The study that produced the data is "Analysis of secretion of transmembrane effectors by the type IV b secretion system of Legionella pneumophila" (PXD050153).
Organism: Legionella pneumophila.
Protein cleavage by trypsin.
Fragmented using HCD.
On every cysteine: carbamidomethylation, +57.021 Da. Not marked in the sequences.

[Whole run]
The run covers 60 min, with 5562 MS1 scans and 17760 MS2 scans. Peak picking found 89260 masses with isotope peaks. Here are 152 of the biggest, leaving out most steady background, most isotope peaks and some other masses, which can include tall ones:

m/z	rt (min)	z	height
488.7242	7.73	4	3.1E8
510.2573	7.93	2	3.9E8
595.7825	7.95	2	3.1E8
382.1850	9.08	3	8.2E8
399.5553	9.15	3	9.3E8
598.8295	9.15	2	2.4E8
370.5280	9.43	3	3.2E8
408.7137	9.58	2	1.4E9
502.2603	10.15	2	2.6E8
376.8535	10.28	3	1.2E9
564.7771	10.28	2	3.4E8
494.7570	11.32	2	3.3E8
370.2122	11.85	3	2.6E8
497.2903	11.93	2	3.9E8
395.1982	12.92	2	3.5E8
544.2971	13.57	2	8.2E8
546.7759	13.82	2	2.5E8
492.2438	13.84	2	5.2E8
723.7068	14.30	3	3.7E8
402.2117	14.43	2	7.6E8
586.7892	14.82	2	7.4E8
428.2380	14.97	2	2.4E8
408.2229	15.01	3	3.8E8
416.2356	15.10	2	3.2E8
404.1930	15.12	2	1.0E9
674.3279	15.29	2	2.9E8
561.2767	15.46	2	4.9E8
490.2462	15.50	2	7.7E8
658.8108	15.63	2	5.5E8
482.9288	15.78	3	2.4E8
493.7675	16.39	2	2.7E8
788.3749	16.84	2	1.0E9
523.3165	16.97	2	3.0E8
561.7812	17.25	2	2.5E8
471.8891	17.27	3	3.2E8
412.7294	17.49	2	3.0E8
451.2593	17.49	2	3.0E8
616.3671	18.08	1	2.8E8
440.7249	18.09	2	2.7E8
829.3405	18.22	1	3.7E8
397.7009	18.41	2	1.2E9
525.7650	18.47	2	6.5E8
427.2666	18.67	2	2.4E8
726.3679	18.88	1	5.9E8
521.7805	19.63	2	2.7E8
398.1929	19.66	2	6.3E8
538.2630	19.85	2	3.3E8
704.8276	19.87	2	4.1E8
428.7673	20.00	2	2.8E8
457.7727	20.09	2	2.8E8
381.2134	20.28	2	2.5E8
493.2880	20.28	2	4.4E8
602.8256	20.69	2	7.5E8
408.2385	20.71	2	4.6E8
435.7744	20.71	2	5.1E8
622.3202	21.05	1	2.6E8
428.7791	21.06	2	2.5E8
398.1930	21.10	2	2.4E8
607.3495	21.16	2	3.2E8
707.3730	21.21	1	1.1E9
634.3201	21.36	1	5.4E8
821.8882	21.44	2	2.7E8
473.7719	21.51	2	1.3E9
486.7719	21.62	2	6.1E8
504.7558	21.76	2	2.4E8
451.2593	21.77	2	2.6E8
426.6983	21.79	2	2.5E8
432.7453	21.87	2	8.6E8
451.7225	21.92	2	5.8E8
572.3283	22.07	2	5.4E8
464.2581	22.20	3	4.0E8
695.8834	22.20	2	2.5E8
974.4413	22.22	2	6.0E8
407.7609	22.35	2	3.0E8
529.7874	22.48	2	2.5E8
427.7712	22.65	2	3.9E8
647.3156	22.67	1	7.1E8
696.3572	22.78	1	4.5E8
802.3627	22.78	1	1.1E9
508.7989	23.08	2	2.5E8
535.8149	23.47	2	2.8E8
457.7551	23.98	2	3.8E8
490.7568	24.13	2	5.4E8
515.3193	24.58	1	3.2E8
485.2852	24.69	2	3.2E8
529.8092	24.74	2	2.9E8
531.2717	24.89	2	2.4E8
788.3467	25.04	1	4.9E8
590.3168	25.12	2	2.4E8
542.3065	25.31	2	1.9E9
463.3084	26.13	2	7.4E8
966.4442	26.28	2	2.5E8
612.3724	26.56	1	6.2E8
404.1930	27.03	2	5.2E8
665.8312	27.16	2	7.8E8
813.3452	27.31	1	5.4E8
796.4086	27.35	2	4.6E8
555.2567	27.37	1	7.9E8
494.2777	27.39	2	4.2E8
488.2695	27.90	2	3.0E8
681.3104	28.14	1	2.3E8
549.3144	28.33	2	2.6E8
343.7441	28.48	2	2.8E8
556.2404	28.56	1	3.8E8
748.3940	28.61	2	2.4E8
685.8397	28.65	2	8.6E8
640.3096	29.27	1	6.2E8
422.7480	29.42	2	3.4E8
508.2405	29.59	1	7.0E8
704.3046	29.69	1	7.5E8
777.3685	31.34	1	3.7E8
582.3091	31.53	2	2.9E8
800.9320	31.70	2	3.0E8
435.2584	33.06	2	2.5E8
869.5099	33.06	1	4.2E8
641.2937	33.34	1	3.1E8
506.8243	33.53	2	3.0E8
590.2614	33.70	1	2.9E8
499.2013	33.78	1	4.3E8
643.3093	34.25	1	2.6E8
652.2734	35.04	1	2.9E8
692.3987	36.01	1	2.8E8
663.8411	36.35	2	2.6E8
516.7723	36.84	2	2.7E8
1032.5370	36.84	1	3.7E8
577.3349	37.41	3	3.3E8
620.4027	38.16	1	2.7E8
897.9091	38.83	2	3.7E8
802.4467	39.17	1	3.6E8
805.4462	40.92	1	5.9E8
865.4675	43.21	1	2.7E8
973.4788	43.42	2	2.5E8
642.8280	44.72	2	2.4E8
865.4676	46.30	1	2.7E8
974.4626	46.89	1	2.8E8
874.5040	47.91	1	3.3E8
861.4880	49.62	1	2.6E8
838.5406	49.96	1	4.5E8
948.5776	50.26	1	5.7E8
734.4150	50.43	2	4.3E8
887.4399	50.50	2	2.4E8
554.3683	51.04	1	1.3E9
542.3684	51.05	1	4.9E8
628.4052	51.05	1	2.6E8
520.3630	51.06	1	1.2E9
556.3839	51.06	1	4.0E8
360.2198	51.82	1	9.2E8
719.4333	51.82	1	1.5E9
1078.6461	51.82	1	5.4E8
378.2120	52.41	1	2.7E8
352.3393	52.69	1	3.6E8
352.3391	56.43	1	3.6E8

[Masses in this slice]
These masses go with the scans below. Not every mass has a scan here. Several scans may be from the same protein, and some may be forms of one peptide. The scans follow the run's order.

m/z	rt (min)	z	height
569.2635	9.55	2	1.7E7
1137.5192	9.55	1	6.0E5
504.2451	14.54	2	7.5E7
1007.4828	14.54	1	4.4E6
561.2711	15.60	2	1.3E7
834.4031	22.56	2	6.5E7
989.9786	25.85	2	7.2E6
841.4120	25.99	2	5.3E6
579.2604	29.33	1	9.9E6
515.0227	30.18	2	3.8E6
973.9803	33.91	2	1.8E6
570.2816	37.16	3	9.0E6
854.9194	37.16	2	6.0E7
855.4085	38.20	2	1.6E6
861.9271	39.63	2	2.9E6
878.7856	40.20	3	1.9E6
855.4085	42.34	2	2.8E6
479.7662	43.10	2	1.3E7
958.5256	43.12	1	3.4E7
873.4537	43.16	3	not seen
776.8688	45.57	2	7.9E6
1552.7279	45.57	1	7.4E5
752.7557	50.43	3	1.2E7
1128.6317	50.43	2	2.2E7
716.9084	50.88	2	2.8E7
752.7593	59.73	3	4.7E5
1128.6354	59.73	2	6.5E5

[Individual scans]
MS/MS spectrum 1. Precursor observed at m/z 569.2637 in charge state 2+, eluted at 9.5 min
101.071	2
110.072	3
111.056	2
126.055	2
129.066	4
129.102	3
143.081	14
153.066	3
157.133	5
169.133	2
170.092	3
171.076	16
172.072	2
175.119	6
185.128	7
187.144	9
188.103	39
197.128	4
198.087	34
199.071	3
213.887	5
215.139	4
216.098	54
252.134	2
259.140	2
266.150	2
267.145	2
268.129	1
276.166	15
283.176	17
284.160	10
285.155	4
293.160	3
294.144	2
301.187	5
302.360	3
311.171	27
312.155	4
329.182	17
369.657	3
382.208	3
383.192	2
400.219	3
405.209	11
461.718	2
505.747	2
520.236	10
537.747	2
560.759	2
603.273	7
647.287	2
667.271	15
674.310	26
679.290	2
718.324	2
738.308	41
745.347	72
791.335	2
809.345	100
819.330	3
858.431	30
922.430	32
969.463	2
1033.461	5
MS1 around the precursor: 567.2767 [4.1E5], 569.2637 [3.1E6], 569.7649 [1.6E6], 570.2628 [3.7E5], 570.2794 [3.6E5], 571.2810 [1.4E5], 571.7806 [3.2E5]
Sequence: NTIAAM(ox)DETR
Certainty: very high, 99%
Assignments:
internal AA	143.081
internal IA-CO	157.133
y1	175.119
internal IA	185.128
internal TI-CO	187.144
a2	188.103
internal TI-H2O	197.128
b2-H2O	198.087
b2-NH3	199.071
internal TI	215.139
b2	216.098
y2-NH3	259.140
y2	276.166
a3	301.187
b3-H2O	311.171
b3-NH3	312.155
b3	329.182
y6^2	369.657
b4-H2O	382.208
b4-NH3	383.192
b4	400.219
y3	405.209
y8^2	461.718
y4	520.236
y5-CH4SO	603.273
y5	667.271
y6-CH4SO	674.310
y6	738.308
y7-CH4SO	745.347
y7-H2O	791.335
y7	809.345
y8-CH4SO	858.431
y8	922.430

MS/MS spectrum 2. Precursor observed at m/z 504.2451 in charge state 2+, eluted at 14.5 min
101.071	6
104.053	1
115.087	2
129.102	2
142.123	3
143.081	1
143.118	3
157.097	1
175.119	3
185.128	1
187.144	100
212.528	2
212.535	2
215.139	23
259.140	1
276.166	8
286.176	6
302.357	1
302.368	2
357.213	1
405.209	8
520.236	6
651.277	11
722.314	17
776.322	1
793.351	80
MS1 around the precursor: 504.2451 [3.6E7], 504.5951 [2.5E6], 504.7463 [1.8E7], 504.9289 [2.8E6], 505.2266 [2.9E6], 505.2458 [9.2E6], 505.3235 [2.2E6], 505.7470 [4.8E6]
Against scan 1, this peptide measures about 130.04 Da lighter. The peaks in common include that scan's y1, y2, y3 and y4.
Sequence: TIAAMDETR
Certainty: very high, 99%
Assignments:
immonium M	104.053
internal AA-CO	115.087
internal AA	143.081
y1	175.119
internal IA	185.128
a2	187.144
b2	215.139
y2-NH3	259.140
y2	276.166
b3	286.176
b4	357.213
y3	405.209
y4	520.236
y5	651.277
y6	722.314
y7-NH3	776.322
y7	793.351

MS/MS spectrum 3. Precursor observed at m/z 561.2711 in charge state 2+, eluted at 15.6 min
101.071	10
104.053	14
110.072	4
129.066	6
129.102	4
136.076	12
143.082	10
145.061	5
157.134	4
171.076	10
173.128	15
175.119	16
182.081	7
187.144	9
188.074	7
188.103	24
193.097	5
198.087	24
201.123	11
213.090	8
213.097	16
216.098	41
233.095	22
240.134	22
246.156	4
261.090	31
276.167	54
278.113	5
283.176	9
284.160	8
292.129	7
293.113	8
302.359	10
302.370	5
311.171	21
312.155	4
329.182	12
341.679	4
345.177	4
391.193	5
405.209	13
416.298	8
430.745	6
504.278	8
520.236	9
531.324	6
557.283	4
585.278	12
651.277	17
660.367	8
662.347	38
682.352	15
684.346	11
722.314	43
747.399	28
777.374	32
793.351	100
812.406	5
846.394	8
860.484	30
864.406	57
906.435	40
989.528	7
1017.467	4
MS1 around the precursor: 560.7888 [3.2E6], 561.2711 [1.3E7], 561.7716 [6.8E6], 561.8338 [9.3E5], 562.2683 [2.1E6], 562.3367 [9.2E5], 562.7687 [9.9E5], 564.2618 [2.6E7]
Against scan 1, this peptide measures about 15.99 Da lighter. Recurring here: scan 1's b2, b3, y1, y2, y3 and y4. Shifted by that mass: that scan's y5 to 651.277, y6 to 722.314, y7 to 793.351, y8 to 906.435.
Sequence: NTIAAMDETR
Certainty: high, 90%
Assignments:
immonium M	104.053
internal AA	143.082
y1	175.119
a2	188.103
b2-H2O	198.087
b2	216.098
y2	276.167
b3-H2O	311.171
b3-NH3	312.155
b3	329.182
y3	405.209
y4	520.236
y5	651.277
y6	722.314
y7	793.351
y8	906.435

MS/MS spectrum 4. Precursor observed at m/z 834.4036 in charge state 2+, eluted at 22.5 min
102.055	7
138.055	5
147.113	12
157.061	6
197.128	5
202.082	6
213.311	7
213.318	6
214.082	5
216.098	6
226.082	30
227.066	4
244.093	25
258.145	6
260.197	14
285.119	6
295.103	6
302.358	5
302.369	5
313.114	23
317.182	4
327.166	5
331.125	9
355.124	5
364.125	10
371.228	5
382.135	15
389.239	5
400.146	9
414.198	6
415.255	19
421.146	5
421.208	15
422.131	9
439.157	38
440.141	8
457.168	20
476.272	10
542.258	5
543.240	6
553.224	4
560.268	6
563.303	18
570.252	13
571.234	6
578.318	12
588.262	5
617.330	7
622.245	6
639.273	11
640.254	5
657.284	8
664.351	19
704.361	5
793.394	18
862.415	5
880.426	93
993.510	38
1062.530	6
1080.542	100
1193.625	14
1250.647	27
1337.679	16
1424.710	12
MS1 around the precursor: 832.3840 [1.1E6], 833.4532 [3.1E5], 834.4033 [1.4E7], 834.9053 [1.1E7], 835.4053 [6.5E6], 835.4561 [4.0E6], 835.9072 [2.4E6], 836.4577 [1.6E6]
Sequence: ENSSGLSISETSSEIK
Certainty: very high, 99%
Assignments:
a1	102.055
y1	147.113
internal NS	202.082
a2	216.098
b2-H2O	226.082
b2-NH3	227.066
b2	244.093
internal SGL	258.145
y2	260.197
b3-H2O	313.114
b3	331.125
y3-H2O	371.228
y3	389.239
b4-H2O	400.146
b5-H2O	457.168
y4	476.272
a6	560.268
y5	563.303
b6-H2O	570.252
b6-NH3	571.234
b6	588.262
b7-H2O	657.284
y6	664.351
y7	793.394
y8-H2O	862.415
y8	880.426
y9	993.510
y10-H2O	1062.530
y10	1080.542
y11	1193.625
y12	1250.647
y13	1337.679
y14	1424.710

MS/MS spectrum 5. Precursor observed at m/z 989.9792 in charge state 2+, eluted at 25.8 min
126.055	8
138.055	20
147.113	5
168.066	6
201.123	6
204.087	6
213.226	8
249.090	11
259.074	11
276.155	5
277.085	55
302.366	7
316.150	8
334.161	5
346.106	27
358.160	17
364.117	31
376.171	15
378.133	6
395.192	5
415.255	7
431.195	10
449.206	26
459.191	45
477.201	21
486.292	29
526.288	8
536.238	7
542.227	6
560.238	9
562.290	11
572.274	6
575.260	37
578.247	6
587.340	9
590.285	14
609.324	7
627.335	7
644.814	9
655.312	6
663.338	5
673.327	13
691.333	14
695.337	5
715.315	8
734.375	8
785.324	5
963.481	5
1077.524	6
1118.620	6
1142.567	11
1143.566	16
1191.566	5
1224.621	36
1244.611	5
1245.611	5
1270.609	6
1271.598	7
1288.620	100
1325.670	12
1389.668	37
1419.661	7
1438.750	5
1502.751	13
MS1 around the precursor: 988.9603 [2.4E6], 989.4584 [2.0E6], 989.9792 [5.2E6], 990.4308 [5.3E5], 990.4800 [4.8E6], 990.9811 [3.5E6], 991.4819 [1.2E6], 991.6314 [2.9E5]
Sequence: M(ox)ESLLTPNNTQM(ox)TPLEK
Certainty: very high, 99%
Assignments:
y1	147.113
internal SL	201.123
a2	249.090
b2-H2O	259.074
y2	276.155
b2	277.085
b3-H2O	346.106
b3	364.117
internal SLLT	415.255
a4	449.206
b4-H2O	459.191
b4	477.201
y4	486.292
b5-CH4SO	526.288
a5	562.290
b5-H2O	572.274
y5	587.340
b5	590.285
b6-CH4SO	627.335
y11^2	644.814
a6	663.338
b6-H2O	673.327
b6	691.333
y12^2	695.337
y6	734.375
y8	963.481
y9	1077.524
y10	1191.566
y11-CH4SO	1224.621
y11-H2O	1270.609
y11-NH3	1271.598
y11	1288.620
y12-CH4SO	1325.670
y12	1389.668
y13-CH4SO	1438.750
y13	1502.751

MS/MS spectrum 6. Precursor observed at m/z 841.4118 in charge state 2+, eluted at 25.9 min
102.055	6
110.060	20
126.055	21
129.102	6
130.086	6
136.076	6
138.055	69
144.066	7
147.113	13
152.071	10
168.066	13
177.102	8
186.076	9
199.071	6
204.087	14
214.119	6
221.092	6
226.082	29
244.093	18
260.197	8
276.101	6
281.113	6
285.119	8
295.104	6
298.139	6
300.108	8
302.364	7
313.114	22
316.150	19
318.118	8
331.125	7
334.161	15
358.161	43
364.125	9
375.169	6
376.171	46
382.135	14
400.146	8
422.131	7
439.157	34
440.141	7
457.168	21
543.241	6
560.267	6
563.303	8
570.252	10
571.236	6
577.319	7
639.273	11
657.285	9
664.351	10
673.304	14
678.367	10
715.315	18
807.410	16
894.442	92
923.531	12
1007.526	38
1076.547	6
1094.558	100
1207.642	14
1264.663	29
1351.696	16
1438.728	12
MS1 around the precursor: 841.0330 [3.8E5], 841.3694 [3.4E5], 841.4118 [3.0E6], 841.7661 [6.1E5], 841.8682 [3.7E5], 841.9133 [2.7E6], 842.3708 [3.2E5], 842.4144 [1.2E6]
Sequence: ENSSGLSISETSTEIK
Certainty: low, 50%
Competing matches: ENSSGLSISETTSEIK, very low, 35%
Assignments, assuming the first:
a1	102.055
y1-H2O	129.102
y1-NH3	130.086
y1	147.113
b2-H2O	226.082
b2	244.093
y2	260.197
b3-H2O	313.114
b3	331.125
b4-H2O	400.146
b5-H2O	457.168
b6-H2O	570.252
b6-NH3	571.236
y5	577.319
b7-H2O	657.285
y6	678.367
y7	807.410
y8	894.442
y9	1007.526
y10-H2O	1076.547
y10	1094.558
y11	1207.642
y12	1264.663
y13	1351.696
y14	1438.728

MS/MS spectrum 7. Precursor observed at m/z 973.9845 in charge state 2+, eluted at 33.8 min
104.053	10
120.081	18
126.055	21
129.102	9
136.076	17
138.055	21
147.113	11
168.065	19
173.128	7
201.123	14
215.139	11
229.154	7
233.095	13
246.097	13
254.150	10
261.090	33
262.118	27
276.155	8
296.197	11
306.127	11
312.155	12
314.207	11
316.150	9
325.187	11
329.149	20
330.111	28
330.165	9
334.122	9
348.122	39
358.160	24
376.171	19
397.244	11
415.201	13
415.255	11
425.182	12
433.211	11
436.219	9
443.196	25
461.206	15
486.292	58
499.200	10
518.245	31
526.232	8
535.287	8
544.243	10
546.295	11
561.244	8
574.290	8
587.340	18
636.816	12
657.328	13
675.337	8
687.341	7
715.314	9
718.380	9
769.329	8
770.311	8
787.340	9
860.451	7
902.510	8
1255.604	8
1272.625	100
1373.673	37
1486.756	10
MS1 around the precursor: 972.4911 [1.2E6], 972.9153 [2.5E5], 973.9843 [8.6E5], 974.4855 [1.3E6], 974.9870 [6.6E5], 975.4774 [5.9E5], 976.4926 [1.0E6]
Against scan 5, this peptide measures about 31.99 Da lighter. Recurring here: that scan's y1, y2, y4 and y5.
Sequence: MESLLTPNNTQMTPLEK
Certainty: very high, 99%
Assignments:
immonium M	104.053
y1-H2O	129.102
y1	147.113
internal SL-CO	173.128
internal SL	201.123
internal LT	215.139
a2	233.095
b2	261.090
y2	276.155
internal SLL-H2O	296.197
internal ESL-H2O	312.155
internal SLL	314.207
b3-H2O	330.111
internal ESL	330.165
b3	348.122
internal SLLT	415.255
a4	433.211
b4-H2O	443.196
b4	461.206
y4	486.292
a5	546.295
b5	574.290
y5	587.340
y11^2	636.816
b6-H2O	657.328
b6	675.337
y12^2	687.341
y6	718.380
y11-NH3	1255.604
y11	1272.625
y12	1373.673
y13	1486.756

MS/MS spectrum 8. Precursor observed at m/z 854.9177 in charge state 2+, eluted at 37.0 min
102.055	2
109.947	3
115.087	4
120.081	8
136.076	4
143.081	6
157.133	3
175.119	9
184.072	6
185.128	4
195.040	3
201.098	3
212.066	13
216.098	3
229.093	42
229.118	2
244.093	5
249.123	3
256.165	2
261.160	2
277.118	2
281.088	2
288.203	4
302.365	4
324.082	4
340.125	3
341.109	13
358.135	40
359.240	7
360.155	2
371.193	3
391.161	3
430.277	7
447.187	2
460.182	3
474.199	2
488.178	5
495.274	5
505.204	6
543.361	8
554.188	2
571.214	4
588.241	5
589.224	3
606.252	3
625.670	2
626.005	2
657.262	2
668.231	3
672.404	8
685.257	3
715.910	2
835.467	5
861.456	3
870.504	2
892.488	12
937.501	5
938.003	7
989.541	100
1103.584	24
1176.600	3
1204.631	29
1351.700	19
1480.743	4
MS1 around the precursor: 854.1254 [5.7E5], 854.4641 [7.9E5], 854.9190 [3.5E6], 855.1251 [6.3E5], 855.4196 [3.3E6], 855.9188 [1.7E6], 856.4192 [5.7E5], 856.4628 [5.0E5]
Sequence: NNEFTNPGYELAALR
Certainty: very high, 99%
Assignments:
immonium E	102.055
internal AA-CO	115.087
immonium F	120.081
immonium Y	136.076
internal AA	143.081
internal LA-CO	157.133
y1	175.119
internal LA	185.128
a2	201.098
b2-NH3	212.066
internal TN	216.098
b2	229.093
internal NE	244.093
internal FT	249.123
internal LAA	256.165
internal EF	277.118
y2	288.203
b3-H2O	340.125
b3-NH3	341.109
b3	358.135
y3	359.240
internal NEF	391.161
y4	430.277
internal PGYE	447.187
b4-NH3	488.178
y9^2	495.274
b4	505.204
y5	543.361
b5-H2O	588.241
b5-NH3	589.224
b5	606.252
y6	672.404
y7	835.467
y8	892.488
y9	989.541
y10	1103.584
y11	1204.631
y12	1351.700
y13	1480.743

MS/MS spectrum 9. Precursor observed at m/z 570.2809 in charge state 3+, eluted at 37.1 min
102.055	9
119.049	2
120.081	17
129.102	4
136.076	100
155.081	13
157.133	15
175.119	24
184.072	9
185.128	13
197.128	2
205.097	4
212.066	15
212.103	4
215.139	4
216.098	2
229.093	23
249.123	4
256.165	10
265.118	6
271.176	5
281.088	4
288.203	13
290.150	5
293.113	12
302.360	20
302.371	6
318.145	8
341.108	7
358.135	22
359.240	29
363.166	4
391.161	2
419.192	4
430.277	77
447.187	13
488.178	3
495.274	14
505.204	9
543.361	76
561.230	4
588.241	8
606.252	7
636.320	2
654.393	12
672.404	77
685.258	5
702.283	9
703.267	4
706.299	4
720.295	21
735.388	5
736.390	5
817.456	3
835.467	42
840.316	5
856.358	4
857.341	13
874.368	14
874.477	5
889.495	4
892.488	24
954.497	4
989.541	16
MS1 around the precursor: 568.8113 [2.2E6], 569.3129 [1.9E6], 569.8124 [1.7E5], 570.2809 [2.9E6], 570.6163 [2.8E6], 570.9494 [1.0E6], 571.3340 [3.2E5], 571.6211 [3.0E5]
Same neutral mass as scan 8, in a different charge state and at about the same time. The peaks in common include that scan's y3, y4, y5, y6, y7, y8, y9 and y9^2.
Sequence: NNEFTNPGYELAALR
Certainty: very high, 99%
Assignments:
immonium E	102.055
immonium F	120.081
immonium Y	136.076
internal PG	155.081
internal LA-CO	157.133
y1	175.119
internal LA	185.128
b2-NH3	212.066
internal NP	212.103
internal TN	216.098
b2	229.093
internal FT	249.123
internal LAA	256.165
internal YE-CO	265.118
y2-NH3	271.176
y2	288.203
internal YE	293.113
internal PGY	318.145
b3-NH3	341.108
b3	358.135
y3	359.240
internal FTN	363.166
internal NEF	391.161
y4	430.277
internal PGYE	447.187
b4-NH3	488.178
y9^2	495.274
b4	505.204
y5	543.361
b5-H2O	588.241
b5	606.252
y6-H2O	654.393
y6	672.404
b6-H2O	702.283
b6-NH3	703.267
b6	720.295
y7-H2O	817.456
y7	835.467
b8-H2O	856.358
b8-NH3	857.341
b8	874.368
y8-H2O	874.477
y8	892.488
y9	989.541

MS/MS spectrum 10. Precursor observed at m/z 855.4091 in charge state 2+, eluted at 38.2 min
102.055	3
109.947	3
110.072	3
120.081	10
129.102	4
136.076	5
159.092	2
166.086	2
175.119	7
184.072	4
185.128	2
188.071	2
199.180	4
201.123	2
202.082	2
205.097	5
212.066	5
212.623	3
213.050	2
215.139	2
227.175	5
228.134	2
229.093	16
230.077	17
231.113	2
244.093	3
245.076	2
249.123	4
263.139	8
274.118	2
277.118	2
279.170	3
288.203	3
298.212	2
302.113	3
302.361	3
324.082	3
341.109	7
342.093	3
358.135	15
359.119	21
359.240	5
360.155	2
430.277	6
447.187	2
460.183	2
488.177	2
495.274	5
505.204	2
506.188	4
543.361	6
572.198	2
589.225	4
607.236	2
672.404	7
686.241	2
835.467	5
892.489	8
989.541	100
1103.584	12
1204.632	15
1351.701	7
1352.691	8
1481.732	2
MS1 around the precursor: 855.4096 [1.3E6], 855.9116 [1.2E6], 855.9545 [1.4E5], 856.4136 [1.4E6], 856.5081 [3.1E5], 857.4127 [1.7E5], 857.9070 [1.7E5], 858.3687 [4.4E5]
Compared with scan 9, this peptide measures about 0.98 Da heavier. Shared peaks include that scan's y3, y4, y5, y6, y7, y8, y9 and y9^2. Moved by the same mass: that scan's b2 to 230.077, b3 to 359.119, b4 to 506.188, b5 to 607.236.
Sequence: NN(deam)EFTNPGYELAALR
Certainty: low, 50%
Competing matches: N(deam)NEFTNPGYELAALR, low, 45%
Assignments, assuming the first:
immonium E	102.055
immonium F	120.081
immonium Y	136.076
y1	175.119
internal LA	185.128
a2	202.082
b2-H2O	212.066
b2-NH3	213.050
b2	230.077
internal FT-H2O	231.113
internal N(deam)E	245.076
internal FT	249.123
internal EF	277.118
y2	288.203
b3-H2O	341.109
b3-NH3	342.093
b3	359.119
y3	359.240
y4	430.277
internal PGYE	447.187
b4-H2O	488.177
y9^2	495.274
b4	506.188
y5	543.361
b5-H2O	589.225
b5	607.236
y6	672.404
y7	835.467
y8	892.489
y9	989.541
y10	1103.584
y11	1204.632
y12	1351.701

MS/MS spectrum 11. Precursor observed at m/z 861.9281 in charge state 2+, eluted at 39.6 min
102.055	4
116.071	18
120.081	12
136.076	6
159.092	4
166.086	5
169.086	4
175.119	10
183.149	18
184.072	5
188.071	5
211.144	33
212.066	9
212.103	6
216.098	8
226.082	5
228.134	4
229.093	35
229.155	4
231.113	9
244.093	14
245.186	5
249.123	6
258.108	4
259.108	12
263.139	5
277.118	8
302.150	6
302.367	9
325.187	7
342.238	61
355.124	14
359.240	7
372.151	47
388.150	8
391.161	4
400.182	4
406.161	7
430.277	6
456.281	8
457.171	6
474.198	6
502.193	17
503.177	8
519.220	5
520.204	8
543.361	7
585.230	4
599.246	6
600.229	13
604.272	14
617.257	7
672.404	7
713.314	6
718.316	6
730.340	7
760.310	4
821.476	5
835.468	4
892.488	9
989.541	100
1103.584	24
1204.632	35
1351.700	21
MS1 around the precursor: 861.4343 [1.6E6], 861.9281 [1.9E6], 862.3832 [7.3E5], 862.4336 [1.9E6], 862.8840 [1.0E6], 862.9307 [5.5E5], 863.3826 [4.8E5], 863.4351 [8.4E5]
Compared with scan 9, this peptide measures about 14.02 Da heavier. Shared peaks include that scan's y1, y3, y4, y5, y6, y7, y8 and y9. Shifted by that mass: scan 9's b3 to 372.151, b4 to 519.220.
Sequence: NNE(me)FTNPGYELAALR
Certainty: high, 90%
Assignments:
immonium E	102.055
immonium F	120.081
immonium Y	136.076
y1	175.119
b2-NH3	212.066
internal NP	212.103
internal TN	216.098
b2	229.093
internal FT-H2O	231.113
internal FT	249.123
internal NE(me)	258.108
b3-NH3	355.124
y3	359.240
b3	372.151
y4	430.277
b4-NH3	502.193
b4	519.220
y5	543.361
y6	672.404
y7	835.468
y8	892.488
y9	989.541
y10	1103.584
y11	1204.632
y12	1351.700

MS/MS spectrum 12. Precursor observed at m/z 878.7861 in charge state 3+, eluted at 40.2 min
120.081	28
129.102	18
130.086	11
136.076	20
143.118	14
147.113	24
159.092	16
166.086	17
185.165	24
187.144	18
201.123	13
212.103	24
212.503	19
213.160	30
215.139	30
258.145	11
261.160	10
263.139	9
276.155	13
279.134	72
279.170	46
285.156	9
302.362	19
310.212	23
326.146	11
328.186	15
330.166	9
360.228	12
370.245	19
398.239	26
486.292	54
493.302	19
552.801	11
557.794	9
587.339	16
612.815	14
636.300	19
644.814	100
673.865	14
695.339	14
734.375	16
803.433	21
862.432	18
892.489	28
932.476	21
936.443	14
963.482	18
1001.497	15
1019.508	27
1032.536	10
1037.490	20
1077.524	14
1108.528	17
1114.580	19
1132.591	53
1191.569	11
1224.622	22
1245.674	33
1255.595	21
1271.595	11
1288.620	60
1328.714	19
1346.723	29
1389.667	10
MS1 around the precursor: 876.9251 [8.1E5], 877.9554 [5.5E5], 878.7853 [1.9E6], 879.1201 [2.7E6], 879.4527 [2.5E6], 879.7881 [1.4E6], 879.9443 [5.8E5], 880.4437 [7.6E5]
Compared with scan 5, the neutral mass is about 655.39 Da heavier. Shared peaks include that scan's y6, y8, y9, y10, y11, y11^2, y12 and y12^2. Moved by the same mass: that scan's b2 to 932.476 (b8 here), b3 to 1019.508 (b9 here), b4 to 1132.591 (b10 here), b5 to 1245.674 (b11 here), b6 to 1346.723 (b12 here).
Sequence: LTDLSKME(me)SLLTPNNTQM(ox)TPLEK
Certainty: low, 60%
Competing matches: LTDLSK(me)MESLLTPNNTQM(ox)TPLEK, very low, 25%
Assignments, assuming the first:
y1-H2O	129.102
y1-NH3	130.086
y1	147.113
a2	187.144
internal LS	201.123
internal PN	212.103
b2	215.139
y2-H2O	258.145
y2	276.155
internal PNN	326.146
b3	330.166
y4	486.292
b10-H2O^2	557.794
y5	587.339
y11-CH4SO^2	612.815
y11-NH3^2	636.300
y11^2	644.814
b12^2	673.865
y12^2	695.339
y6	734.375
y7	862.432
b8	932.476
y8	963.482
b9-H2O	1001.497
b9	1019.508
y9	1077.524
b10-H2O	1114.580
b10	1132.591
y10	1191.569
y11-CH4SO	1224.622
b11	1245.674
y11-NH3	1271.595
y11	1288.620
b12-H2O	1328.714
b12	1346.723
y12	1389.667

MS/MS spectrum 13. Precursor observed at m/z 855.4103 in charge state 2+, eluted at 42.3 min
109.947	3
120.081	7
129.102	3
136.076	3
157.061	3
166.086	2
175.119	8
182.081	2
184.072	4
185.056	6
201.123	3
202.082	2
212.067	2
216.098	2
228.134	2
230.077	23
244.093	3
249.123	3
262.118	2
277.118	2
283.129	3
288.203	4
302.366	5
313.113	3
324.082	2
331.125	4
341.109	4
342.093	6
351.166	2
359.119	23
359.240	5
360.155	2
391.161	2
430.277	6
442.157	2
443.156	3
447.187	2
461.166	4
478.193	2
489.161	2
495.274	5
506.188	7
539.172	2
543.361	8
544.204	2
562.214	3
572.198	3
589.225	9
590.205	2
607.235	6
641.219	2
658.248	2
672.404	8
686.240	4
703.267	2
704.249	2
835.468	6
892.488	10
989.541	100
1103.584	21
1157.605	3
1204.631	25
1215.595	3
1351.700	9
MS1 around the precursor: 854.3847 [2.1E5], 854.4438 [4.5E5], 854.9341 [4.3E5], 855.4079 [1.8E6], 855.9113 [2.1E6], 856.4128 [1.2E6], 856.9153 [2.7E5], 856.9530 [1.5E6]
Against scan 9, the neutral mass is about 0.99 Da heavier. Shared peaks include scan 9's y3, y4, y5, y6, y7, y8, y9 and y9^2. Shifted by that mass: that scan's b2 to 230.077, b3 to 359.119, b4 to 506.188, b5 to 607.235.
Sequence: NN(deam)EFTNPGYELAALR
Certainty: moderate, 75%
Competing matches: N(deam)NEFTNPGYELAALR, very low, 25%
Assignments, assuming the first:
immonium F	120.081
immonium Y	136.076
y1	175.119
a2	202.082
b2-H2O	212.067
internal TN	216.098
b2	230.077
internal FT	249.123
internal EF	277.118
y2	288.203
a3	331.125
b3-H2O	341.109
b3-NH3	342.093
b3	359.119
y3	359.240
y4	430.277
internal PGYE	447.187
a4	478.193
b4-NH3	489.161
y9^2	495.274
b4	506.188
y5	543.361
b5-H2O	589.225
b5-NH3	590.205
b5	607.235
y6	672.404
b6-H2O	703.267
b6-NH3	704.249
y7	835.468
y8	892.488
y9	989.541
y10	1103.584
y11	1204.631
y12	1351.700

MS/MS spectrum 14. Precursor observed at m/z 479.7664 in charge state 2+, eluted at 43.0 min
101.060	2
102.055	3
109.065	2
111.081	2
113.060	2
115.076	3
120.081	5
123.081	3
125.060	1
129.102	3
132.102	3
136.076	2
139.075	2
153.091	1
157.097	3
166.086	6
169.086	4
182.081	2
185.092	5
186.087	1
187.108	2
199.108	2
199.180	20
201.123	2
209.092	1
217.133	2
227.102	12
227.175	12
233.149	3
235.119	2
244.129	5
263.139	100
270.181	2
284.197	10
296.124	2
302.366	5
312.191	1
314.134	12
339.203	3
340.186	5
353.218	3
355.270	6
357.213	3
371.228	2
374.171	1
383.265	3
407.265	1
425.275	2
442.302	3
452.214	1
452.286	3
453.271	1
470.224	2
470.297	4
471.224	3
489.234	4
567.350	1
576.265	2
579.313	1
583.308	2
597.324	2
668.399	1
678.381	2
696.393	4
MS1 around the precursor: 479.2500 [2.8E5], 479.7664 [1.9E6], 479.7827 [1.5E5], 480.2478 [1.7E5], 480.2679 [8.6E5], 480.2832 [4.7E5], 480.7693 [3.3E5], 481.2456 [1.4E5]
Sequence: LLGVSPEPF
Certainty: very high, 99%
Assignments:
immonium E	102.055
immonium F	120.081
internal GV-CO	129.102
internal GV	157.097
y1	166.086
internal SP	185.092
internal VS	187.108
internal PE-CO	199.108
a2	199.180
internal PE-H2O	209.092
internal PE	227.102
b2	227.175
internal GVS	244.129
y2	263.139
internal LGV	270.181
b3	284.197
internal SPE-H2O	296.124
internal SPE	314.134
a4	355.270
internal LGVS	357.213
y3-H2O	374.171
b4	383.265
a5	442.302
b5-H2O	452.286
b5	470.297
y4-H2O	471.224
y4	489.234
b6	567.350
y5	576.265
a7	668.399
b7-H2O	678.381
b7	696.393

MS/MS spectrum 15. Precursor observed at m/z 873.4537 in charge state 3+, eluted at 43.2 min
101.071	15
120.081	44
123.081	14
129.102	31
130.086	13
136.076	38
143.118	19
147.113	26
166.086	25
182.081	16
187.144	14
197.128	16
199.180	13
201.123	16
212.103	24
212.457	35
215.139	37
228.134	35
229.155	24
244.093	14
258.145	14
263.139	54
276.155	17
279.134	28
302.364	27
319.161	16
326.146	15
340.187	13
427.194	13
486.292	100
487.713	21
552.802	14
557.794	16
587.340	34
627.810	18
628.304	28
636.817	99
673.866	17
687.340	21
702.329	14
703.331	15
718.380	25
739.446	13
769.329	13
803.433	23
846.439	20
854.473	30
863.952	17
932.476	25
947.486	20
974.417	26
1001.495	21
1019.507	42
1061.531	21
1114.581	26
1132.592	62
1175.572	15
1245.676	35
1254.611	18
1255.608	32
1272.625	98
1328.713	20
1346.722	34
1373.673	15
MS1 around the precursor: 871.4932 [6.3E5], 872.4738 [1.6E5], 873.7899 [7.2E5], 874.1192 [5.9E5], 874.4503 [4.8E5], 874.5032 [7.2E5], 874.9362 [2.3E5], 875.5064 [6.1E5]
Sequence: LTD(me)LSKMESLLTPNNTQMTPLEK
Certainty: low, 45%
Competing matches: LTDLSKME(me)SLLTPNNTQMTPLEK, very low, 30%; LTDLSK(me)MESLLTPNNTQMTPLEK, very low, 15%
Assignments, assuming the first:
immonium Q	101.071
y1-H2O	129.102
y1-NH3	130.086
y1	147.113
a2	187.144
b2-H2O	197.128
internal LS	201.123
internal PN	212.103
b2	215.139
y2-H2O	258.145
y2	276.155
internal PNN	326.146
internal PLE	340.187
internal TPNN	427.194
y4	486.292
b10-H2O^2	557.794
y5	587.340
y11-H2O^2	627.810
y11-NH3^2	628.304
y11^2	636.817
b12^2	673.866
y12^2	687.340
y6	718.380
b7	803.433
y7	846.439
b8	932.476
y8	947.486
b9-H2O	1001.495
b9	1019.507
y9	1061.531
b10-H2O	1114.581
b10	1132.592
y10	1175.572
b11	1245.676
y11-H2O	1254.611
y11-NH3	1255.608
y11	1272.625
b12-H2O	1328.713
b12	1346.722
y12	1373.673

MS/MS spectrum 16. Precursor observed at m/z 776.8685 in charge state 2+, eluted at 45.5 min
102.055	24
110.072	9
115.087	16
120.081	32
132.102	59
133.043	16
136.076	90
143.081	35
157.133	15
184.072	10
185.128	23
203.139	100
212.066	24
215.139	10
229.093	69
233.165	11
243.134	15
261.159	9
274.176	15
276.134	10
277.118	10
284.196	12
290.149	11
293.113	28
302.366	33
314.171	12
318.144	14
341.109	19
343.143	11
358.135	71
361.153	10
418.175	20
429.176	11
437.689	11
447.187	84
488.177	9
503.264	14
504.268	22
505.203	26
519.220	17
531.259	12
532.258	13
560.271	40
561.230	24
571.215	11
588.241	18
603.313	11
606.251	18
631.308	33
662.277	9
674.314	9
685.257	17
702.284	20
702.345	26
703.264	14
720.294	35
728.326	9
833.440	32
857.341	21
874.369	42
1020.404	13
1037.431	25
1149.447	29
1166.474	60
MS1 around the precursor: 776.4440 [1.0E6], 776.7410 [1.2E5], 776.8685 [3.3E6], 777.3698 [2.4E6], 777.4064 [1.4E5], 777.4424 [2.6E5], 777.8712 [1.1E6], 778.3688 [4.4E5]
Against scan 8, the neutral mass is about 156.10 Da lighter. The peaks in common include that scan's b2, b3, b4 and b5. Moved by the same mass: scan 8's y2 to 132.102 (y1 here), y3 to 203.139 (y2 here), y4 to 274.176 (y3 here), y9 to 833.440 (y8 here).
Sequence: NNEFTNPGYELAAL
Certainty: very high, 99%
Assignments:
immonium E	102.055
internal AA-CO	115.087
immonium F	120.081
y1	132.102
immonium Y	136.076
internal AA	143.081
y2-H2O	185.128
y2	203.139
b2-NH3	212.066
internal EL-CO	215.139
b2	229.093
internal EL	243.134
y3	274.176
internal EF	277.118
internal YE	293.113
internal ELA	314.171
internal PGY	318.144
b3-NH3	341.109
b3	358.135
internal PGYE	447.187
b4-NH3	488.177
b4	505.203
internal PGYEL	560.271
b5-H2O	588.241
b5	606.251
internal PGYELA	631.308
b6-H2O	702.284
b6-NH3	703.264
b6	720.294
y8	833.440
b8-NH3	857.341
b8	874.369
b9-NH3	1020.404
b9	1037.431
b10-NH3	1149.447
b10	1166.474

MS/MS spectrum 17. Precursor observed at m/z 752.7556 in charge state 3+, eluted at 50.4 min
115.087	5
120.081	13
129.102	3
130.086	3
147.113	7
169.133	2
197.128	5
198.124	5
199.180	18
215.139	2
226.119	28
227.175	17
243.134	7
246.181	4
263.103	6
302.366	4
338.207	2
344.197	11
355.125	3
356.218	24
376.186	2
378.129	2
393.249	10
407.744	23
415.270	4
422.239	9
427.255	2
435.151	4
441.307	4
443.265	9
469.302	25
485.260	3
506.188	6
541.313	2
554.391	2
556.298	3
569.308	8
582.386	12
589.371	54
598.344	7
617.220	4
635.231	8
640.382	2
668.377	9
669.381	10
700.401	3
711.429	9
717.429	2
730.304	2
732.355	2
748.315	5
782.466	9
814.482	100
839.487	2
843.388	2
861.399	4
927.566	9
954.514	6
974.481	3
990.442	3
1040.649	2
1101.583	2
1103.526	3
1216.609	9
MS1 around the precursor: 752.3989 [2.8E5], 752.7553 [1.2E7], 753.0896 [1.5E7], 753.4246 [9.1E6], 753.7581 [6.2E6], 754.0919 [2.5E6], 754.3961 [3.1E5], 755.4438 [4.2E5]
Sequence: IIELIEAGDFDLLPQPVFVK
Certainty: very high, 99%
Assignments:
immonium F	120.081
y1-H2O	129.102
y1-NH3	130.086
y1	147.113
y3^2	197.128
internal PQ-CO	198.124
a2	199.180
internal IE-CO	215.139
internal PQ	226.119
b2	227.175
internal IE	243.134
y2	246.181
internal DF	263.103
b3-H2O	338.207
internal PVF	344.197
b3	356.218
internal FDL	376.186
internal DFD	378.129
y3	393.249
y7^2	407.744
internal PQPV	422.239
internal LIEA	427.255
internal GDFD	435.151
a4	441.307
internal PVFV	443.265
b4	469.302
internal ELIE	485.260
a5	554.391
internal PQPVF	569.308
b5	582.386
y5	589.371
internal PQPVFV	668.377
y6-NH3	700.401
b6	711.429
y6	717.429
b7	782.466
y7	814.482
b8	839.487
y8	927.566
b9	954.514
y9	1040.649
b10	1101.583
b11	1216.609

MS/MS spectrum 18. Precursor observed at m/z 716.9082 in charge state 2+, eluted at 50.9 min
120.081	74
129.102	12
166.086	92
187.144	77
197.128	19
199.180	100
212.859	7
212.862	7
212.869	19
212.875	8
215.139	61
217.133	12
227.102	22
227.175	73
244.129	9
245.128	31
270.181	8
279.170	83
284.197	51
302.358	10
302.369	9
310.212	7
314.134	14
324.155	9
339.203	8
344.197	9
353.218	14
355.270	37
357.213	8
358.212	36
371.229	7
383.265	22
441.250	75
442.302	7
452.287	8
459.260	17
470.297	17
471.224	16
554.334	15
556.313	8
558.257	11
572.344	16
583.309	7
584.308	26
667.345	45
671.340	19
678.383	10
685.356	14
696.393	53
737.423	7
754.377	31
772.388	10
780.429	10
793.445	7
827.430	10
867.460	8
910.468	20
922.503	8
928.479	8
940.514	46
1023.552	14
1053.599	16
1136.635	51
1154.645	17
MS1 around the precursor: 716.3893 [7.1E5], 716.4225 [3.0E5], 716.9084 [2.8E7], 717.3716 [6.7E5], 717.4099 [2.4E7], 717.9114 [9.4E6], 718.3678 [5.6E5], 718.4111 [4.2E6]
Compared with scan 14, the neutral mass is about 474.28 Da heavier. The peaks in common include that scan's b2, b3, b4, b5, b7 and y1. Shifted by that mass: scan 14's y2 to 737.423 (y6 here).
Sequence: LLGVSPEPFLTLF
Certainty: very high, 99%
Assignments:
immonium F	120.081
y1	166.086
internal LT-CO	187.144
internal LT-H2O	197.128
a2	199.180
internal LT	215.139
internal PF-CO	217.133
internal PE	227.102
b2	227.175
internal GVS	244.129
internal PF	245.128
internal LGV	270.181
y2	279.170
b3	284.197
internal SPE	314.134
internal PEP	324.155
a4	355.270
internal LGVS	357.213
internal PFL	358.212
b4	383.265
a5	442.302
b5-H2O	452.287
internal PFLT	459.260
b5	470.297
internal PEPF	471.224
internal PFLTL	572.344
internal PEPFL	584.308
b7-H2O	678.383
internal PEPFLT	685.356
b7	696.393
y6	737.423
b8	793.445
b9-H2O	922.503
b9	940.514
b10	1053.599
b11-H2O	1136.635
b11	1154.645

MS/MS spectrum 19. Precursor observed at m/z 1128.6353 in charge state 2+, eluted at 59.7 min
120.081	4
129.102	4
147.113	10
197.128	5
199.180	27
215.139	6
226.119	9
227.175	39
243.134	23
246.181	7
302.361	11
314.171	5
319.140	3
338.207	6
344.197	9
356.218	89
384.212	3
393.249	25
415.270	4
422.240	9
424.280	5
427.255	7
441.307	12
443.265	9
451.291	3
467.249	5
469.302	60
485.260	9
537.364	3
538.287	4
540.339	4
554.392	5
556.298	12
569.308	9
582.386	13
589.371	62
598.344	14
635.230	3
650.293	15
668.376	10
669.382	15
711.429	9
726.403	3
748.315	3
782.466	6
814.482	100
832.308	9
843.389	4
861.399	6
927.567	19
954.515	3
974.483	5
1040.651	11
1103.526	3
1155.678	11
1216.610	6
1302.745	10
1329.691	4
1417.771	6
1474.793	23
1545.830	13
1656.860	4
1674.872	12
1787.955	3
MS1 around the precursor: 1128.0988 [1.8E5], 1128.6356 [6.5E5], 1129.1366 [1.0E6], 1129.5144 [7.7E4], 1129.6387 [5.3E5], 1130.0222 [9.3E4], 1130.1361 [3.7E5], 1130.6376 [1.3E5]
The same neutral mass as scan 17, in a different charge state, but 9 min later. The peaks in common include scan 17's b11, y1, y2, y3, y5, y7, y8 and y9.
Sequence: IIELIEAGDFDLLPQPVFVK
Certainty: very high, 99%
Assignments:
immonium F	120.081
y1-H2O	129.102
y1	147.113
internal PV	197.128
a2	199.180
internal IE-CO	215.139
internal PQ	226.119
b2	227.175
internal IE	243.134
y2	246.181
internal IEA	314.171
b3-H2O	338.207
internal PVF	344.197
b3	356.218
y3	393.249
internal PQPV	422.240
internal LIEA	427.255
a4	441.307
internal PVFV	443.265
b4-H2O	451.291
b4	469.302
internal ELIE	485.260
a5	554.392
internal PQPVF	569.308
b5	582.386
y5	589.371
internal PQPVFV	668.376
b6	711.429
b7	782.466
y7	814.482
y8	927.567
b9	954.515
y9	1040.651
y10	1155.678
b11	1216.610
y11	1302.745
b12	1329.691
y12	1417.771
y13	1474.793
y14	1545.830
y15-H2O	1656.860
y15	1674.872
y16	1787.955

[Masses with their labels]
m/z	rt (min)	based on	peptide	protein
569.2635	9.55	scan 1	NTIAAM(ox)DETR	Helix-turn-helix domain-containing protein (A0AAN5SZX5)
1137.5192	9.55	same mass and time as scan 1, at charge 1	NTIAAM(ox)DETR	Helix-turn-helix domain-containing protein (A0AAN5SZX5)
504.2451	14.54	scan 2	TIAAMDETR	Helix-turn-helix domain-containing protein (A0AAN5SZX5)
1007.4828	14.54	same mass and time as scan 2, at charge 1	TIAAMDETR	Helix-turn-helix domain-containing protein (A0AAN5SZX5)
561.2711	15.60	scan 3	NTIAAMDETR	Helix-turn-helix domain-containing protein (A0AAN5SZX5)
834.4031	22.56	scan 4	ENSSGLSISETSSEIK	Helix-turn-helix domain-containing protein (A0AAN5SZX5)
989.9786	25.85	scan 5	M(ox)ESLLTPNNTQM(ox)TPLEK	Helix-turn-helix domain-containing protein (A0AAN5SZX5)
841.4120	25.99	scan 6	ENSSGLSISETSTEIK (only a guess)	-
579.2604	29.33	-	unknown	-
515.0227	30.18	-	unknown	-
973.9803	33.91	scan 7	MESLLTPNNTQMTPLEK	Helix-turn-helix domain-containing protein (A0AAN5SZX5)
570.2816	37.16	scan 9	NNEFTNPGYELAALR	Helix-turn-helix domain-containing protein (A0AAN5SZX5)
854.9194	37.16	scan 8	NNEFTNPGYELAALR	Helix-turn-helix domain-containing protein (A0AAN5SZX5)
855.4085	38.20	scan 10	NN(deam)EFTNPGYELAALR (site uncertain)	Helix-turn-helix domain-containing protein (A0AAN5SZX5)
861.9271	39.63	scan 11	NNE(me)FTNPGYELAALR	Helix-turn-helix domain-containing protein (A0AAN5SZX5)
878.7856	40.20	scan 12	LTDLSKME(me)SLLTPNNTQM(ox)TPLEK (site uncertain)	Helix-turn-helix domain-containing protein (A0AAN5SZX5)
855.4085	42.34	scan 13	NN(deam)EFTNPGYELAALR (site uncertain)	Helix-turn-helix domain-containing protein (A0AAN5SZX5)
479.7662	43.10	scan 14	LLGVSPEPF	Helix-turn-helix domain-containing protein (A0AAN5SZX5)
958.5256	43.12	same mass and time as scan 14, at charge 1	LLGVSPEPF	Helix-turn-helix domain-containing protein (A0AAN5SZX5)
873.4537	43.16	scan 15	LTD(me)LSKMESLLTPNNTQMTPLEK (site uncertain)	Helix-turn-helix domain-containing protein (A0AAN5SZX5)
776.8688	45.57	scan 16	NNEFTNPGYELAAL	Helix-turn-helix domain-containing protein (A0AAN5SZX5)
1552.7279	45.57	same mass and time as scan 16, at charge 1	NNEFTNPGYELAAL	Helix-turn-helix domain-containing protein (A0AAN5SZX5)
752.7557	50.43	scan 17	IIELIEAGDFDLLPQPVFVK	Helix-turn-helix domain-containing protein (A0AAN5SZX5)
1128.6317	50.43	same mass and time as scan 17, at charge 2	IIELIEAGDFDLLPQPVFVK	Helix-turn-helix domain-containing protein (A0AAN5SZX5)
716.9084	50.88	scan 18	LLGVSPEPFLTLF	Helix-turn-helix domain-containing protein (A0AAN5SZX5)
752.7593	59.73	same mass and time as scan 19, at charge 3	IIELIEAGDFDLLPQPVFVK	Helix-turn-helix domain-containing protein (A0AAN5SZX5)
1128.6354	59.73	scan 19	IIELIEAGDFDLLPQPVFVK	Helix-turn-helix domain-containing protein (A0AAN5SZX5)

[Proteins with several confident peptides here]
- Scans 1, 2, 3, 4, 5, 7, 8, 9, 10, 11, 12, 13, 14, 15, 16, 17, 18 and 19: 10 peptides of Helix-turn-helix domain-containing protein (JBJ86_03145, A0AAN5SZX5). These scans cover residues 2-26, 46-65, 74-86 and 148-186 of its 189 residues.